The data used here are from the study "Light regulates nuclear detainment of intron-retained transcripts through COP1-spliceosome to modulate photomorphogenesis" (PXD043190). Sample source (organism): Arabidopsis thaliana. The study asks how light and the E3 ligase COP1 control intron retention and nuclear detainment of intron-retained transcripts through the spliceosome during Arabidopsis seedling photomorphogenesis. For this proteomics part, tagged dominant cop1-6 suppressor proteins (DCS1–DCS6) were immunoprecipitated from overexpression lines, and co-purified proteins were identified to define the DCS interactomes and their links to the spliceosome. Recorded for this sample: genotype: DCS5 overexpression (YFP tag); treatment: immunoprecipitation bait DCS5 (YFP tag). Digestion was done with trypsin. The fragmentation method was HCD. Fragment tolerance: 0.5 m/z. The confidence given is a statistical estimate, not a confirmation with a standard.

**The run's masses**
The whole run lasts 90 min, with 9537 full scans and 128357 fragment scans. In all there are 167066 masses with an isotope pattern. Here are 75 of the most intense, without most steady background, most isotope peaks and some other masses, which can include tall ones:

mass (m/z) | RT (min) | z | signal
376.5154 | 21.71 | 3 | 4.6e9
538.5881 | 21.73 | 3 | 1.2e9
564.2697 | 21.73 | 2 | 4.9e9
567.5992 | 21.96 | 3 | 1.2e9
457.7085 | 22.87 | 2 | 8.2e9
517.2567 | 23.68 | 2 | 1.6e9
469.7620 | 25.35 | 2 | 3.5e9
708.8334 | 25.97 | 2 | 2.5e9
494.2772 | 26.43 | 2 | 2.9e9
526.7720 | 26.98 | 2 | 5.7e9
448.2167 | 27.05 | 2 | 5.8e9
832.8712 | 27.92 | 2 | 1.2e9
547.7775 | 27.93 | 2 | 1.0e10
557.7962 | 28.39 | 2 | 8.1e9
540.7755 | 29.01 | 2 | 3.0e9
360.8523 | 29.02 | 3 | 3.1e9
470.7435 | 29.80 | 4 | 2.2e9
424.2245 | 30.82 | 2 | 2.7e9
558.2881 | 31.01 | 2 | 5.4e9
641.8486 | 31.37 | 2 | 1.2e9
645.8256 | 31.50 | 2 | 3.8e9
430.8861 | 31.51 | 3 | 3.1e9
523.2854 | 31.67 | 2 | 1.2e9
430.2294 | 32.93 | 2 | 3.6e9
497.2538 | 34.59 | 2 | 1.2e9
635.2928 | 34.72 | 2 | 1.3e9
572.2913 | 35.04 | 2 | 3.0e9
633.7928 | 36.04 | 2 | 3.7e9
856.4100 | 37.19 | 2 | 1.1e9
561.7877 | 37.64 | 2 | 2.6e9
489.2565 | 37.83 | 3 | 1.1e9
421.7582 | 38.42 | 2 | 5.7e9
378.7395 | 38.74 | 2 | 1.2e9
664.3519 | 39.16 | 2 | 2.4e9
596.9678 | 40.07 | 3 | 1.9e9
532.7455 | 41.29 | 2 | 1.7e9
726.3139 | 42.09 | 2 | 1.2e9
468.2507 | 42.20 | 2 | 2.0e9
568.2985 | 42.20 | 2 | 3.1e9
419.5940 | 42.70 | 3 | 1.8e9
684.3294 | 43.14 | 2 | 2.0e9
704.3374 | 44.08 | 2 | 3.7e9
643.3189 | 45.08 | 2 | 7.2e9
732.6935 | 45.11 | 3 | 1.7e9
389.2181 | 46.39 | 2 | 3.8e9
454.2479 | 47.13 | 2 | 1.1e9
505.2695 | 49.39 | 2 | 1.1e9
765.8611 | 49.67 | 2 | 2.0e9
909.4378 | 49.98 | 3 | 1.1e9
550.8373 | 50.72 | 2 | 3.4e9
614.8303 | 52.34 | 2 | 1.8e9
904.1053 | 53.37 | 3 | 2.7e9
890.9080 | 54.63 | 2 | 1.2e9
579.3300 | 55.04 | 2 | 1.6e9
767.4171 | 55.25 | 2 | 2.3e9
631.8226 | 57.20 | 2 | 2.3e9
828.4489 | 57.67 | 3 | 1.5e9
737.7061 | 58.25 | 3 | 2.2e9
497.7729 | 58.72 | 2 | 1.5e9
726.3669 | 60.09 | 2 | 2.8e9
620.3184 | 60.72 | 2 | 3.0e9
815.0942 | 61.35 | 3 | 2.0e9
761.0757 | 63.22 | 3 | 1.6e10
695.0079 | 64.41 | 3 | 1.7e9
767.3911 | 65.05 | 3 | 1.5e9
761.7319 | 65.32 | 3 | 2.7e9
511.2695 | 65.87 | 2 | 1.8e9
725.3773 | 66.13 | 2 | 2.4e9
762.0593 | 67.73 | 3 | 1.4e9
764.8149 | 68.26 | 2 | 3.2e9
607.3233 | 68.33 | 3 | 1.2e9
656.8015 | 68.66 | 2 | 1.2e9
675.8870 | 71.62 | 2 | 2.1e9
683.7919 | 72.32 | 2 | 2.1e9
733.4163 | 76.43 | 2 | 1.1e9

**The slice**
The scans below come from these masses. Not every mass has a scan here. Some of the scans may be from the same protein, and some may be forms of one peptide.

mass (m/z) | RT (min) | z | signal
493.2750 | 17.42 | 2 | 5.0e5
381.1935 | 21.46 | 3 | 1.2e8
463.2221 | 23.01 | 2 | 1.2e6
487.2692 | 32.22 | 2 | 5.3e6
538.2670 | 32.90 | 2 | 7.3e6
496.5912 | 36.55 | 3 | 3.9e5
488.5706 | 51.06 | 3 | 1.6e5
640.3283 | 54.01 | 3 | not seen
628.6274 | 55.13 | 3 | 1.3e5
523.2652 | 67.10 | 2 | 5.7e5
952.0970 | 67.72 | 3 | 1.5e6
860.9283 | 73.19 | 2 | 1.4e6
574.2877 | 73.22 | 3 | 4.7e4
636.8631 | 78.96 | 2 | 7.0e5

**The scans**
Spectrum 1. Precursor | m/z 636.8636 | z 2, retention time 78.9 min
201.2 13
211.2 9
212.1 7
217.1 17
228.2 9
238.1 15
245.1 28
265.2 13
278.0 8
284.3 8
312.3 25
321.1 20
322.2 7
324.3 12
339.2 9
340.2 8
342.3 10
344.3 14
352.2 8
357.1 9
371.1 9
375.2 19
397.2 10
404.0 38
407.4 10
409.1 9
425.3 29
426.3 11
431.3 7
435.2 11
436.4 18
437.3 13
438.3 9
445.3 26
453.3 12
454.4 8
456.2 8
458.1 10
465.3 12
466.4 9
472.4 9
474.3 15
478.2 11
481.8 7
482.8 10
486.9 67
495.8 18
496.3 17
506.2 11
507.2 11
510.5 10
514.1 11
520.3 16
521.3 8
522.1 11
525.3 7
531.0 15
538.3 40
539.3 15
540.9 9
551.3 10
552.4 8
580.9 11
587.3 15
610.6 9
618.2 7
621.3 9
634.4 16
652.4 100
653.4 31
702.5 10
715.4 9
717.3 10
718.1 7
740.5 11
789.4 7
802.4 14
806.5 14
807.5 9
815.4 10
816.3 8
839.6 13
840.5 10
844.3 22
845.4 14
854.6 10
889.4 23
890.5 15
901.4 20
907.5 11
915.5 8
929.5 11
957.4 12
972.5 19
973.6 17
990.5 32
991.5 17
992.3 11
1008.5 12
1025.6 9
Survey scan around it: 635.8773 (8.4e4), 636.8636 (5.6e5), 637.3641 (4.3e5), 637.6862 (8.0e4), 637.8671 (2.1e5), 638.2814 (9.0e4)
Suggested sequence: TPLLINPGTTVF
Certainty: 99%
Runners-up: none
What each peak is: y2 at 265.2, y6 at 621.3, b3 at 312.3, b4 at 425.3, b5 at 538.3, b6 at 652.4, b8 at 806.5, b9 at 907.5, b10 at 1008.5, b4-H2O at 407.4, b5-H2O at 520.3, b6-H2O at 634.4, b8-NH3 at 789.4, b9-H2O at 889.4, b10-H2O at 990.5, a3 at 284.3, b4 isotope at 426.3, b5 isotope at 539.3, b6 isotope at 653.4, b8 isotope at 807.5

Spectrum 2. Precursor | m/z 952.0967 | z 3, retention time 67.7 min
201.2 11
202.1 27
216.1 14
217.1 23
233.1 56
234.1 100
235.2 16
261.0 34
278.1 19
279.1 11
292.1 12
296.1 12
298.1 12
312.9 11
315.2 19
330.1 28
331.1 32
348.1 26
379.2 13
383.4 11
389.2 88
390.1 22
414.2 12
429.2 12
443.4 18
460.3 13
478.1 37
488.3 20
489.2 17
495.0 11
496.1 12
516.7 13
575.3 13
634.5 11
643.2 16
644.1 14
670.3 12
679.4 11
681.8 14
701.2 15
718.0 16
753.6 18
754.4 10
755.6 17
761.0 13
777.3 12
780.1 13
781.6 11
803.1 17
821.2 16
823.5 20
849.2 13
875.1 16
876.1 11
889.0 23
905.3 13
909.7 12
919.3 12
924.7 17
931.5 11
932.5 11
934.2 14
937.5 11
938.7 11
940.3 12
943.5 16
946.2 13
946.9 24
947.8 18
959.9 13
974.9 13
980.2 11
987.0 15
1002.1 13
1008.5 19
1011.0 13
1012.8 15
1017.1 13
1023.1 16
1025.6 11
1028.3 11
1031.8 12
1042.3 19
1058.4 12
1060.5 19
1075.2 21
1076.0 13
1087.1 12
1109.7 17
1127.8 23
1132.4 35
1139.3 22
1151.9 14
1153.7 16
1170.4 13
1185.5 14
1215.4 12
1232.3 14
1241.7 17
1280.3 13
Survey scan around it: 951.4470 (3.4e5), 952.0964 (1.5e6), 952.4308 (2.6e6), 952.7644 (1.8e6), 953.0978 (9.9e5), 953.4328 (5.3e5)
Suggested sequence: DTWNFKSMTDDDPMDFGFGSPAKNK with an M+3 precursor
Certainty: 55%
Runners-up: DTWN(deam)FKSMTDDDPMDFGFGSPAKNK with an M+2 precursor (5%)
The extra dalton could be deamidation or an isotope peak.
What each peak is (best match): y2 at 261.0, y3 at 389.2, y4 at 460.3, y7 at 701.2, y9 at 905.3, y18++ at 987.0, b2 at 217.1, b13++ at 777.3, y3 isotope at 390.1

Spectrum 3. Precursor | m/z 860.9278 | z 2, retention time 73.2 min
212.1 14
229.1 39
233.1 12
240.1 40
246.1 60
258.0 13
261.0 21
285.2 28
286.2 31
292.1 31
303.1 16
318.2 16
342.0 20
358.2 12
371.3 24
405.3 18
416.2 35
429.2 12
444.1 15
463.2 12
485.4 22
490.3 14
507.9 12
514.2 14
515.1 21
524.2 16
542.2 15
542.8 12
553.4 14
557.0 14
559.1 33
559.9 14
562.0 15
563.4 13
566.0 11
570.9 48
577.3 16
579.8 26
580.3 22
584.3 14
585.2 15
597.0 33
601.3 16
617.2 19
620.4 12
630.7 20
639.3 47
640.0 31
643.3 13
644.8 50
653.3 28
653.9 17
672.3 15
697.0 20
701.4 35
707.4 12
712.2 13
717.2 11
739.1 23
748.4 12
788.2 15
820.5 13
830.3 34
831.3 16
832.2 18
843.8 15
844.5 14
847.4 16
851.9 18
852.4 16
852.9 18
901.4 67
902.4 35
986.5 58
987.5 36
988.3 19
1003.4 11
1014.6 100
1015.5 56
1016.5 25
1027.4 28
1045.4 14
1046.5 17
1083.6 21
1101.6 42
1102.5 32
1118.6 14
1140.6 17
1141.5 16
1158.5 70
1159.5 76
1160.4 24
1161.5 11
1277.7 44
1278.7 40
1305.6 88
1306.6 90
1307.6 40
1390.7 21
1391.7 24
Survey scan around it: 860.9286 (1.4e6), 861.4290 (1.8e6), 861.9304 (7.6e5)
Suggested sequence: IGSGDRDEALSGFLGNL
Certainty: 99%
Runners-up: none
What each peak is: y2 at 246.1, y3 at 303.1, y4 at 416.2, y5 at 563.4, y6 at 620.4, y7 at 707.4, y8 at 820.5, b3 at 258.0, b7 at 701.4, b8 at 830.3, b9 at 901.4, b10 at 1014.6, b11 at 1101.6, b12 at 1158.5, b13 at 1305.6, y3-H2O at 285.2, b3-H2O at 240.1, b12-H2O at 1140.6, a14 at 1390.7, prec-H2O++ at 851.9, b8 isotope at 831.3, b9 isotope at 902.4, b10 isotope at 1015.5, b11 isotope at 1102.5, b13 isotope at 1306.6

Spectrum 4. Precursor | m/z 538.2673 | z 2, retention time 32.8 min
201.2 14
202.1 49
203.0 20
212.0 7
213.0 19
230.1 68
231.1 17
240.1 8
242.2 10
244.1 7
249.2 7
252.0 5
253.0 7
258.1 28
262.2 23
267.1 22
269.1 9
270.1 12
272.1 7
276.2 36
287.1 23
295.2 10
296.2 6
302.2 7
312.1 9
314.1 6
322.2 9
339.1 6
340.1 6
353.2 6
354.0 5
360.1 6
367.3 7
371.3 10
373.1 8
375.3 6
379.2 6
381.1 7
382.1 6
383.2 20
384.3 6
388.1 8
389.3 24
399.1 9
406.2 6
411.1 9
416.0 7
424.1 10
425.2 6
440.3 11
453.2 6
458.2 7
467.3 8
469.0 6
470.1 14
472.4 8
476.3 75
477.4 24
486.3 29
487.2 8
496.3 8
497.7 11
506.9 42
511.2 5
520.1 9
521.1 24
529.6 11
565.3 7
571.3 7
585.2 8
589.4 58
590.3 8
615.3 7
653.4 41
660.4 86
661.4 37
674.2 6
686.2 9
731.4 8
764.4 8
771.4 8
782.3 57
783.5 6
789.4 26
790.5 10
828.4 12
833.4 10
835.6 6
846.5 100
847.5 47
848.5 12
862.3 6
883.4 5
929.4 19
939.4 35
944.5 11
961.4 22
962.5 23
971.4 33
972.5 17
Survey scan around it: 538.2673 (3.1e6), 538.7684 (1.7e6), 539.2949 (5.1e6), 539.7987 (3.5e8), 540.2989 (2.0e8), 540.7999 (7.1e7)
Suggested sequence: NDGEAISIEK
Certainty: 99%
Runners-up: none
What each peak is: y2 at 276.2, y3 at 389.3, y4 at 476.3, y5 at 589.4, y5++ at 295.2, y6 at 660.4, y7 at 789.4, y8 at 846.5, y9 at 961.4, b2 at 230.1, b3 at 287.1, b9 at 929.4, y3-H2O at 371.3, y4-H2O at 458.2, y5-H2O at 571.3, y7-H2O at 771.4, b2-H2O at 212.0, b2-NH3 at 213.0, b3-H2O at 269.1, b3-NH3 at 270.1, b4-NH3 at 399.1, b5-NH3 at 470.1, b8-H2O at 782.3, a2 at 202.1, a4 at 388.1, prec-H2O++ at 529.6, y4 isotope at 477.4, y5 isotope at 590.3, y6 isotope at 661.4, y7 isotope at 790.5, y8 isotope at 847.5

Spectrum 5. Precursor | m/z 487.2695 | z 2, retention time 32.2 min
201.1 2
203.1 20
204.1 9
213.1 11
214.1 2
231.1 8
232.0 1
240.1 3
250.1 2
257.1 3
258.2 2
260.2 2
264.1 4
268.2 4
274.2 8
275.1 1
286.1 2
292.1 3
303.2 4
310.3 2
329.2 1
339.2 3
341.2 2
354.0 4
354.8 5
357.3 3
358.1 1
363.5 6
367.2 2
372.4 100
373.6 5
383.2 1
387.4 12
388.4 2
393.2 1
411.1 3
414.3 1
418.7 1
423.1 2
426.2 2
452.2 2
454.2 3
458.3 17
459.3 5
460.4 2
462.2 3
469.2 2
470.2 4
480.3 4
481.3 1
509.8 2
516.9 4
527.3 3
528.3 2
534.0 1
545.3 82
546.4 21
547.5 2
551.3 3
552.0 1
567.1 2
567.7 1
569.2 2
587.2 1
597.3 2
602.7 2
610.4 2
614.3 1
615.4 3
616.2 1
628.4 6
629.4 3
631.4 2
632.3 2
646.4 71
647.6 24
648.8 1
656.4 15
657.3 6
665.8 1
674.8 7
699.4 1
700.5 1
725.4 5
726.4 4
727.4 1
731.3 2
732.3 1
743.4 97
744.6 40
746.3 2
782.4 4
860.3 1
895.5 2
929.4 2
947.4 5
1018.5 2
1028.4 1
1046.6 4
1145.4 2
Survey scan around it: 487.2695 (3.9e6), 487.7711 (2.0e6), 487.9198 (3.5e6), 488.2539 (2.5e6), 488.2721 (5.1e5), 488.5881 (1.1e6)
Suggested sequence: ETPTSAIVR
Certainty: 99%
Runners-up: none
What each peak is: y2 at 274.2, y3 at 387.4, y4 at 458.3, y5 at 545.3, y6 at 646.4, y7 at 743.4, y7++ at 372.4, b2 at 231.1, y2-NH3 at 257.1, y5-H2O at 527.3, y6-H2O at 628.4, y7-H2O at 725.4, b2-H2O at 213.1, a2 at 203.1, y3 isotope at 388.4, y4 isotope at 459.3, y5 isotope at 546.4, y6 isotope at 647.6, y7 isotope at 744.6

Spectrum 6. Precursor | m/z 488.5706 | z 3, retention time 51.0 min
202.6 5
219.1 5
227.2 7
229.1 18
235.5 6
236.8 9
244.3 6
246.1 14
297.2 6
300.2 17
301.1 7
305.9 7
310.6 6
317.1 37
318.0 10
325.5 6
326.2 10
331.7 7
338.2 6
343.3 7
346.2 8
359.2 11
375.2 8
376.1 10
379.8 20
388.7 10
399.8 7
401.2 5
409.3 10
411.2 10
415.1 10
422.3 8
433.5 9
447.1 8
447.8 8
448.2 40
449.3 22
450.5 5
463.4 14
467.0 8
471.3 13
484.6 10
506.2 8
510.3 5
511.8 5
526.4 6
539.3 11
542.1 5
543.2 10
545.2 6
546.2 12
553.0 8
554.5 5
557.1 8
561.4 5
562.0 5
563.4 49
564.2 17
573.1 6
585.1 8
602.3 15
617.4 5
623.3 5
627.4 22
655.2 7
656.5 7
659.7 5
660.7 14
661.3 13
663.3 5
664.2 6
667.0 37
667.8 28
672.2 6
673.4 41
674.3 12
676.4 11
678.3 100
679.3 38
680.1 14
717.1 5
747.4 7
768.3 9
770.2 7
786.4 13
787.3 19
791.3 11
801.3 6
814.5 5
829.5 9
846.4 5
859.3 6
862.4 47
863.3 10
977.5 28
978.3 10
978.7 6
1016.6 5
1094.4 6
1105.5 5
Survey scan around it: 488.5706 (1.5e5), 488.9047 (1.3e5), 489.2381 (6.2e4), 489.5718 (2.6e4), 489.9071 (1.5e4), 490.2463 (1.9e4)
Suggested sequence: MGGLKDAIDDMAAR
Certainty: 99%
Runners-up: none
What each peak is: y3 at 317.1, y4 at 448.2, y5 at 563.4, y6 at 678.3, y7 at 791.3, y8 at 862.4, y9 at 977.5, y10 at 1105.5, y13++ at 667.0, b4 at 359.2, b6 at 602.3, b7 at 673.4, b8 at 786.4, b10 at 1016.6, y3-NH3 at 300.2, y5-NH3 at 546.2, y6-NH3 at 661.3, y2-NH3 or b3-NH3 at 229.1, y2 or b3 at 246.1, b7 isotope at 674.3, y6 isotope at 679.3, y8 isotope at 863.3, y9 isotope at 978.3

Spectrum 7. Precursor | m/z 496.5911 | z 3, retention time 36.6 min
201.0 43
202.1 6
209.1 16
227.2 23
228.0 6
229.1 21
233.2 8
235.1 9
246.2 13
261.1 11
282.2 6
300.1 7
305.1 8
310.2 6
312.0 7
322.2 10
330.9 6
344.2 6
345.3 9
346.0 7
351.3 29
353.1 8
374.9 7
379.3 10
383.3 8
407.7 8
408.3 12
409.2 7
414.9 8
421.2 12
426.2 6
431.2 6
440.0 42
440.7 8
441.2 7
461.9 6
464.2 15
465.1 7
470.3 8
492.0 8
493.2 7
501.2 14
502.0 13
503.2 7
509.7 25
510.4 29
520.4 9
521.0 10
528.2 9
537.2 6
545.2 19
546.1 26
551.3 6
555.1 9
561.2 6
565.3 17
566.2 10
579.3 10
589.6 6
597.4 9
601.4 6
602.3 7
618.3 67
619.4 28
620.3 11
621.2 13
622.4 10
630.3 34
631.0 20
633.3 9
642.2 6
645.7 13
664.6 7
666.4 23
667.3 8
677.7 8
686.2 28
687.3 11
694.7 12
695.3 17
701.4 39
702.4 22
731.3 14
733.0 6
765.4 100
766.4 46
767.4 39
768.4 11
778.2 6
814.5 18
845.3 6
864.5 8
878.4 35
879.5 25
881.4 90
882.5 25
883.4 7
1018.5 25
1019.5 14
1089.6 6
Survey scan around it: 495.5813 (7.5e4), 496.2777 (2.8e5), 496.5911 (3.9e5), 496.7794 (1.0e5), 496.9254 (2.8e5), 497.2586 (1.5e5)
Suggested sequence: VEGIAHNTTGSVFR
Certainty: 99%
Runners-up: none
What each peak is: y2 at 322.2, y3 at 421.2, y5 at 565.3, y6 at 666.4, y8 at 881.4, y9 at 1018.5, y9++ at 509.7, y10 at 1089.6, y10++ at 545.2, y12++ at 630.3, y13++ at 695.3, b2 at 229.1, b5 at 470.3, y2-NH3 at 305.1, a2 at 201.0, a6 at 579.3, y6 isotope at 667.3, y8 isotope at 882.5, y9 isotope at 1019.5

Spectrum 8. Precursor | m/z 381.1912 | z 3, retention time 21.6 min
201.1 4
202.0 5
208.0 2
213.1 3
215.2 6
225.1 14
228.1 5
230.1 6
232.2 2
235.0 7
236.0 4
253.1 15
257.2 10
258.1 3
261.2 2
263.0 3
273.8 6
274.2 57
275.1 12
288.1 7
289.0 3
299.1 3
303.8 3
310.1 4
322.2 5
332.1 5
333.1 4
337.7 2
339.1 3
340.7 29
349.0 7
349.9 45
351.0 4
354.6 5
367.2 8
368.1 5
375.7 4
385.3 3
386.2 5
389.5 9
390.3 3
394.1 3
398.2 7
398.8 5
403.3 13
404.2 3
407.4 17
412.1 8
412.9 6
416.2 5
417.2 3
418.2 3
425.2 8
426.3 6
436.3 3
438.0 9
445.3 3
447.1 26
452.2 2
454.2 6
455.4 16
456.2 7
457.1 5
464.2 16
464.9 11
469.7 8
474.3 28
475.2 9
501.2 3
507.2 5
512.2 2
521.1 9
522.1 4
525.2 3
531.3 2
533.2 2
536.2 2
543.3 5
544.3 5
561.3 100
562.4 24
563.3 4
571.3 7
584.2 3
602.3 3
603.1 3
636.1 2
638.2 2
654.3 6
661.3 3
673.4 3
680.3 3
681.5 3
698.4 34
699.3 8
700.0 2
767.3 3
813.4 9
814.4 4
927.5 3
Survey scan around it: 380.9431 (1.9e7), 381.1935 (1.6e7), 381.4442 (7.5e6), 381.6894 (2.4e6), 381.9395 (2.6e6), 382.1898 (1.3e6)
Suggested sequence: TLNDHSAEVR
Certainty: 99%
Runners-up: none
What each peak is: y2 at 274.2, y3 at 403.3, y4 at 474.3, y5 at 561.3, y6 at 698.4, y6++ at 349.9, y7 at 813.4, y7++ at 407.4, y8 at 927.5, y8++ at 464.2, y9++ at 521.1, b2 at 215.2, y2-NH3 at 257.2, y3-H2O at 385.3, y6-H2O++ at 340.7, y8-H2O++ at 455.4, y3 isotope at 404.2, y4 isotope at 475.2, y5 isotope at 562.4, y6 isotope at 699.3, y7 isotope at 814.4

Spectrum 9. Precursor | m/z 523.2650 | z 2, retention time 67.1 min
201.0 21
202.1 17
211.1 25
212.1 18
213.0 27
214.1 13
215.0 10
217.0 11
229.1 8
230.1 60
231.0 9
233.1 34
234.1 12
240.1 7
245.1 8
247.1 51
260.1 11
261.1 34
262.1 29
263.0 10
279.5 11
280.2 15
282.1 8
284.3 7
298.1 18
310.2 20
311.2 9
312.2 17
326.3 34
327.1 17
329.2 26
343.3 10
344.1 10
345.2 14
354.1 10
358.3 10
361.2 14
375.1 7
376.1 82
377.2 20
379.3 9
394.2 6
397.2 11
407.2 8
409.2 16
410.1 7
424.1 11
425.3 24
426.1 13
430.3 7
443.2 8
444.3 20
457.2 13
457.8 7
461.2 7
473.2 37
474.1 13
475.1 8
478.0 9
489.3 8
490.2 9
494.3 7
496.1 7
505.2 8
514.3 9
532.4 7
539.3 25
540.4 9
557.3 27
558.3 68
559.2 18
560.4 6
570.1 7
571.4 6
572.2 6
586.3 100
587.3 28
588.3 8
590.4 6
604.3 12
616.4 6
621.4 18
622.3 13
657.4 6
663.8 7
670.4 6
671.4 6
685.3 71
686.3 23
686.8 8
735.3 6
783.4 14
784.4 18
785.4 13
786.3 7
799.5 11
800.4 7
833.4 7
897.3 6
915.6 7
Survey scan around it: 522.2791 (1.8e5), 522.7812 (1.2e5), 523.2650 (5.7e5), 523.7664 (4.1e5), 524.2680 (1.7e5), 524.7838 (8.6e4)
Suggested sequence: M(ox)IDPLVNDL
Certainty: 99%
Runners-up: none
What each peak is: y2 at 247.1, y3 at 361.2, y6 at 670.4, y7 at 785.4, b2 at 261.1, b3 at 376.1, b4 at 473.2, b5 at 586.3, b6 at 685.3, b7 at 799.5, y2-H2O at 229.1, y3-NH3 at 344.1, y4-NH3 at 443.2, a2 at 233.1, prec-H2O++ at 514.3, b3 isotope at 377.2, b4 isotope at 474.1, b5 isotope at 587.3, b6 isotope at 686.3, y7 isotope at 786.3, b7 isotope at 800.4

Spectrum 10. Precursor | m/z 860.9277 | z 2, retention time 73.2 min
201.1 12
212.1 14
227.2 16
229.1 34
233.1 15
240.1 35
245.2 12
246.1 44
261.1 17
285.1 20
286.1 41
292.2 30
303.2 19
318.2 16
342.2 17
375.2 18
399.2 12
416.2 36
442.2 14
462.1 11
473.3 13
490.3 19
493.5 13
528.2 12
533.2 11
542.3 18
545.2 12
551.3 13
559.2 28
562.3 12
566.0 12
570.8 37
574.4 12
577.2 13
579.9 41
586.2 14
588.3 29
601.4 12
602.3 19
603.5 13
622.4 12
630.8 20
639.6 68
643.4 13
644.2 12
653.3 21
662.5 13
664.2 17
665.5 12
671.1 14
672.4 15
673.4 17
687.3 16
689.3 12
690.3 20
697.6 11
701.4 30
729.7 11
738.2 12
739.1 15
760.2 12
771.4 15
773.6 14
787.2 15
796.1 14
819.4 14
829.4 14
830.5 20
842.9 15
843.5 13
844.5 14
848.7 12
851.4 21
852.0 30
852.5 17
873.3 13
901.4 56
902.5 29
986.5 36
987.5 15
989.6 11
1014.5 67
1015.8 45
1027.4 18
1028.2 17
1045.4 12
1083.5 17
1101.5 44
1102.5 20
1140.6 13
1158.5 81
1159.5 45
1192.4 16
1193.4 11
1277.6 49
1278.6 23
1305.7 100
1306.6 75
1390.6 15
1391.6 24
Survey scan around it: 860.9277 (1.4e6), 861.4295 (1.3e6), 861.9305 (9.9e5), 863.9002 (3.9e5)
Same precursor as scan 3 and at about the same time. Shared peaks include that scan's b9, b10, b11, b12, b13, y2, y3 and y4.
Suggested sequence: IGSGDRDEALSGFLGNL
Certainty: 99%
Runners-up: none
What each peak is: y2 at 246.1, y3 at 303.2, y4 at 416.2, b6 at 586.2, b7 at 701.4, b8 at 830.5, b9 at 901.4, b10 at 1014.5, b11 at 1101.5, b12 at 1158.5, b12++ at 579.9, b13 at 1305.7, y2-NH3 at 229.1, b3-H2O at 240.1, b11-H2O at 1083.5, b12-H2O at 1140.6, a7 at 673.4, prec-H2O++ at 852.0, b9 isotope at 902.5, b11 isotope at 1102.5, b12 isotope at 1159.5, b13 isotope at 1306.6

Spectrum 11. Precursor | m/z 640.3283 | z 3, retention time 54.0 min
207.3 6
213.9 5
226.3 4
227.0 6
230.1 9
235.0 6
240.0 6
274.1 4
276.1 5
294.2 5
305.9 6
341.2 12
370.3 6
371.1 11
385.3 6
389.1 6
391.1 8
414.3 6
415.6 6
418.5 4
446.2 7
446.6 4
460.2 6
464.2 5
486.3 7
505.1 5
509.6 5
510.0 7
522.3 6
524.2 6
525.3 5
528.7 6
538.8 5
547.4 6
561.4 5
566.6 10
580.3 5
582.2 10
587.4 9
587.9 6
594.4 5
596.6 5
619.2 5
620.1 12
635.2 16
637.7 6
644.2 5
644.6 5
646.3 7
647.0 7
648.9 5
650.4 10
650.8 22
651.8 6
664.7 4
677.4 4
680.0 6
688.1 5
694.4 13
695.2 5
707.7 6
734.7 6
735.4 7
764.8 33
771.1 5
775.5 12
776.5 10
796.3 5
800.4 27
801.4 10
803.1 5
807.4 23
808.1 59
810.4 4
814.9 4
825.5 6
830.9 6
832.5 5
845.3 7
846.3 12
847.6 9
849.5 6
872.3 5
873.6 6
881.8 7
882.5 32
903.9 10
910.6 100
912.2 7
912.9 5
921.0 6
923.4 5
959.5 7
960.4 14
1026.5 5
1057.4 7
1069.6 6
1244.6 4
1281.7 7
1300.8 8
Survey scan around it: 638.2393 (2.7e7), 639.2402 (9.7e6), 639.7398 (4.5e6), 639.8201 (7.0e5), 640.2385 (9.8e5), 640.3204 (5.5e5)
Suggested sequence: VGYANDPDKLAEVTGLEK
Certainty: 99%
Runners-up: none
What each peak is: y2 at 276.1, y3 at 389.1, y4 at 446.2, y5 at 547.4, y6 at 646.3, y7 at 775.5, y8 at 846.3, y9 at 959.5, y12++ at 650.8, y14++ at 764.8, y15++ at 800.4, y17++ at 910.6, b4 at 391.1, b5 at 505.1, b6 at 620.1, b9 at 960.4, y3-H2O at 371.1

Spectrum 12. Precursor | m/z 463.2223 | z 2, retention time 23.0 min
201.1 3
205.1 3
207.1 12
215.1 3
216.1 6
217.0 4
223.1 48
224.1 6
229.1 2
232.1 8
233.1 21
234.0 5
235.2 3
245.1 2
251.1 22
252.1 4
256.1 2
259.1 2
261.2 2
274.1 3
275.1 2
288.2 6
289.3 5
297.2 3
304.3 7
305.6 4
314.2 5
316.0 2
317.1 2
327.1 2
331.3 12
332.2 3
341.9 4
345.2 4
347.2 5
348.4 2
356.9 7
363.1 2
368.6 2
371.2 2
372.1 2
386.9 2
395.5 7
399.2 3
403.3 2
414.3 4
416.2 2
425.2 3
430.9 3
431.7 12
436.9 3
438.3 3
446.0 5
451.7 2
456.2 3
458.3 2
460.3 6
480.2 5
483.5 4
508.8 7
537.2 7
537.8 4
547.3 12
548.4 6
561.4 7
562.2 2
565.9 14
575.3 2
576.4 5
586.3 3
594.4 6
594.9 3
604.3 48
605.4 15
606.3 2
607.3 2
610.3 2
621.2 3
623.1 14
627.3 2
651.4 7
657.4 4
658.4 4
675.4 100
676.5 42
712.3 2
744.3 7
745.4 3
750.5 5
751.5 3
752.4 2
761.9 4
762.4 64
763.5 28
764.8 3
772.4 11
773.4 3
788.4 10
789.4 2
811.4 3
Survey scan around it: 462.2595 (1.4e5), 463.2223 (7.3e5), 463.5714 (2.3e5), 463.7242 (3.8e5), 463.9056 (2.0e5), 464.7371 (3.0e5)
Suggested sequence: YSAGSEVGR
Certainty: 99%
Runners-up: none
What each peak is: y2 at 232.1, y3 at 331.3, y4 at 460.3, y5 at 547.3, y6 at 604.3, y7 at 675.4, y8 at 762.4, b2 at 251.1, y3-NH3 at 314.2, y6-H2O at 586.3, b2-H2O at 233.1, a2 at 223.1, y6 isotope at 605.4, y7 isotope at 676.5, y8 isotope at 763.5

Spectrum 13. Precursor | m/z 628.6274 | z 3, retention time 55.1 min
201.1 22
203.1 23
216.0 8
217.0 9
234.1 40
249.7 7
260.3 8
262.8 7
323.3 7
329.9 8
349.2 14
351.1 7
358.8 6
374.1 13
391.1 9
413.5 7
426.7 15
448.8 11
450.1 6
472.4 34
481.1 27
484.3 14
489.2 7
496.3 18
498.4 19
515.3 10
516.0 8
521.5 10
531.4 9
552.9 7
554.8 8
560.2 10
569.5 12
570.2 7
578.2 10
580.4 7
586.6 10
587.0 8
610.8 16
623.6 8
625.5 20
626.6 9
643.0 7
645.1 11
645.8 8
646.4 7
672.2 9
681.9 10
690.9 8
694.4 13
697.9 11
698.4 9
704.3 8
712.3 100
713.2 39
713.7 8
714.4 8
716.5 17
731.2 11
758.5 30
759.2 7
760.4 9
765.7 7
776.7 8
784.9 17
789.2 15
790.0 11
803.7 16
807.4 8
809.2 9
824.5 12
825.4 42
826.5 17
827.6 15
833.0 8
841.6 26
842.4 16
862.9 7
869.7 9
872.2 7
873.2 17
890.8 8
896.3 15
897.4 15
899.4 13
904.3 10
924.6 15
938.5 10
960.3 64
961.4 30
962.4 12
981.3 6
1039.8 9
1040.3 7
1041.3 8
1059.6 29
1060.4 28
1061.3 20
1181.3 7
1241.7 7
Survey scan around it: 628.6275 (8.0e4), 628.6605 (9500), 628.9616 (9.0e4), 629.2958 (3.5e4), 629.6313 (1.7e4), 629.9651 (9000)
Suggested sequence: SDLRPM(ox)EDVLSEFDSK
Certainty: 99%
Runners-up: none
What each peak is: y2 at 234.1, y3 at 349.2, y4 at 496.3, y5 at 625.5, y6 at 712.3, y7 at 825.4, y8 at 924.6, y13++ at 784.9, y14++ at 841.6, y15++ at 899.4, b2 at 203.1, b4 at 472.4, b5 at 569.5, b6 at 716.5, b6++ at 358.8, b8 at 960.3, b8++ at 481.1, b9 at 1059.6, b10++ at 587.0, b15++ at 869.7, y7-H2O at 807.4, b9-H2O++ at 521.5, y5 isotope at 626.6, y6 isotope at 713.2, y7 isotope at 826.5, b8 isotope at 961.4

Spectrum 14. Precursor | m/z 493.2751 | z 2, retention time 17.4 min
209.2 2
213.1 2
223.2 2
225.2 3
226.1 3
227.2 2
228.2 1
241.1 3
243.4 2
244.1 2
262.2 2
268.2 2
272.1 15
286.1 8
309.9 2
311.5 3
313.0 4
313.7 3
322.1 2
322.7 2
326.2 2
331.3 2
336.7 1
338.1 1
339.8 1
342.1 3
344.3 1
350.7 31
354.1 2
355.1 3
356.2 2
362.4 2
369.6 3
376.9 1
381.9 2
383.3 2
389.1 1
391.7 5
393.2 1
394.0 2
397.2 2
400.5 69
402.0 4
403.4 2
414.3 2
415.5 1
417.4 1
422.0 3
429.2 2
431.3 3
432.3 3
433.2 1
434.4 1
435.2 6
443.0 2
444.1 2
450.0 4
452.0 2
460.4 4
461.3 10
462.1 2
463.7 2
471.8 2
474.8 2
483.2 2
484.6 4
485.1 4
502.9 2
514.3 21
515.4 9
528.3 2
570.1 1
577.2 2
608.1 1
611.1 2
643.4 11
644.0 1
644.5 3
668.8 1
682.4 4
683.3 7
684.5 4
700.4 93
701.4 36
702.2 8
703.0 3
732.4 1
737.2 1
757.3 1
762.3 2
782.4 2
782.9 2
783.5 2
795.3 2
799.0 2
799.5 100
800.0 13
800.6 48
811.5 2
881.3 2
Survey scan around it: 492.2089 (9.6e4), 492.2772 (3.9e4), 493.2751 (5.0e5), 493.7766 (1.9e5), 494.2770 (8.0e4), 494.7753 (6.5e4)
Suggested sequence: SVVGENKPR
Certainty: 99%
Runners-up: none
What each peak is: y2 at 272.1, y4 at 514.3, y5 at 643.4, y6 at 700.4, y6++ at 350.7, y7 at 799.5, b3 at 286.1, y3-NH3 at 383.3, y6-H2O at 682.4, y6-NH3 at 683.3, y7++ or y3 at 400.5, y4 isotope at 515.4, y6-NH3 isotope at 684.5, y6 isotope at 701.4

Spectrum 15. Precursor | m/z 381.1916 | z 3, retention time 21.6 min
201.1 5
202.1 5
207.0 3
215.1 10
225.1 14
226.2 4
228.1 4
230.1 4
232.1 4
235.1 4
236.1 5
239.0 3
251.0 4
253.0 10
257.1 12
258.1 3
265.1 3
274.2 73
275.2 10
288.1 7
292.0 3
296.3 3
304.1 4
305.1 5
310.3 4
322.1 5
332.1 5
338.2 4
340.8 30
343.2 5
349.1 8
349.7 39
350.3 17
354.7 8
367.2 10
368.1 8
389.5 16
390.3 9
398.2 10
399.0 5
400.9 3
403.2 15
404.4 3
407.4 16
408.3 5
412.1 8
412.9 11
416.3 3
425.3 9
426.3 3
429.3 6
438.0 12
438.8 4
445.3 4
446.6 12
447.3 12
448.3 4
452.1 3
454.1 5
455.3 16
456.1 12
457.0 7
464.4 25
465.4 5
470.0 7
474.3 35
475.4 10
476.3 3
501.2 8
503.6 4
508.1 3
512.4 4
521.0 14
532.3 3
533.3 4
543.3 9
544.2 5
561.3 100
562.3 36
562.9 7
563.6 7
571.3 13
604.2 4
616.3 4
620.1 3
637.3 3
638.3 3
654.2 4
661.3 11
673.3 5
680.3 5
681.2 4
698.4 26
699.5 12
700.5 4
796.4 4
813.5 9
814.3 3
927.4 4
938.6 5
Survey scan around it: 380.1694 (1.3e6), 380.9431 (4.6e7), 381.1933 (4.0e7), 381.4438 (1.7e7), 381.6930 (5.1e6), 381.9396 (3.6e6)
Same precursor as scan 8 and at about the same time. Shared peaks include scan 8's y5, y6, y6++, y7, y7++, y8, y8++ and y9++.
Suggested sequence: TLNDHSAEVR
Certainty: 99%
Runners-up: none
What each peak is: y2 at 274.2, y3 at 403.2, y4 at 474.3, y5 at 561.3, y6 at 698.4, y6++ at 349.7, y7 at 813.5, y7++ at 407.4, y8 at 927.4, y8++ at 464.4, y9++ at 521.0, b2 at 215.1, y5-H2O at 543.3, y6-H2O++ at 340.8, y7-H2O++ at 398.2, y8-H2O++ at 455.3, y4 isotope at 475.4, y5 isotope at 562.3, y6 isotope at 699.5, y7 isotope at 814.3

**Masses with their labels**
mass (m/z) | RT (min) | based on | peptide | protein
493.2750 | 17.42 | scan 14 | SVVGENKPR | CER2
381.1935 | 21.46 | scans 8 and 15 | TLNDHSAEVR | PRP19B
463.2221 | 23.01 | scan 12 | YSAGSEVGR | DRT102
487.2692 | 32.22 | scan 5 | ETPTSAIVR | DRT102
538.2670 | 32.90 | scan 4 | NDGEAISIEK | CER2
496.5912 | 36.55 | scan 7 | VEGIAHNTTGSVFR | ACA10
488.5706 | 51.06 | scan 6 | MGGLKDAIDDMAAR | ACA10
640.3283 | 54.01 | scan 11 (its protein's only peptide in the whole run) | VGYANDPDKLAEVTGLEK | MAK10 homologue (A0A5S9WXP3) (rests on one peptide)
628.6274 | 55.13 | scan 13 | SDLRPM(ox)EDVLSEFDSK | NOT11
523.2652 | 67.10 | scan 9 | M(ox)IDPLVNDL | TRXM2
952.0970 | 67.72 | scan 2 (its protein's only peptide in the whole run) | DTWNFKSMTDDDPMDFGFGSPAKNK with an M+3 precursor (uncertain) | At4g18490, if the peptide is right (rests on one peptide)
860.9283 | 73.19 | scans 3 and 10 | IGSGDRDEALSGFLGNL | NOT11
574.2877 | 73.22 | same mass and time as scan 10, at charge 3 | IGSGDRDEALSGFLGNL | NOT11
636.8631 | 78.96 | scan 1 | TPLLINPGTTVF | hypothetical protein (A0A7G2DQB0)

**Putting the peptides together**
- Scans 3, 10 and 13: 2 peptides of CCR4-NOT transcription complex subunit 11 (NOT11, B4F7N8). These scans cover residues 23-38 and 200-216 of its 442 residues.
- Scans 4 and 14: 2 peptides of Protein ECERIFERUM 2 (CER2, Q39048). These scans cover residues 18-26 and 207-216 of its 421 residues.
- Scans 5 and 12: 2 peptides of DNA damage-repair/toleration protein DRT102 (DRT102, Q05212). These scans cover residues 49-57 and 213-221 of its 310 residues.
- Scans 6 and 7: 2 peptides of Calcium-transporting ATPase 10, plasma membrane-type (ACA10, Q9SZR1). These scans cover residues 522-535 and 629-642 of its 1069 residues.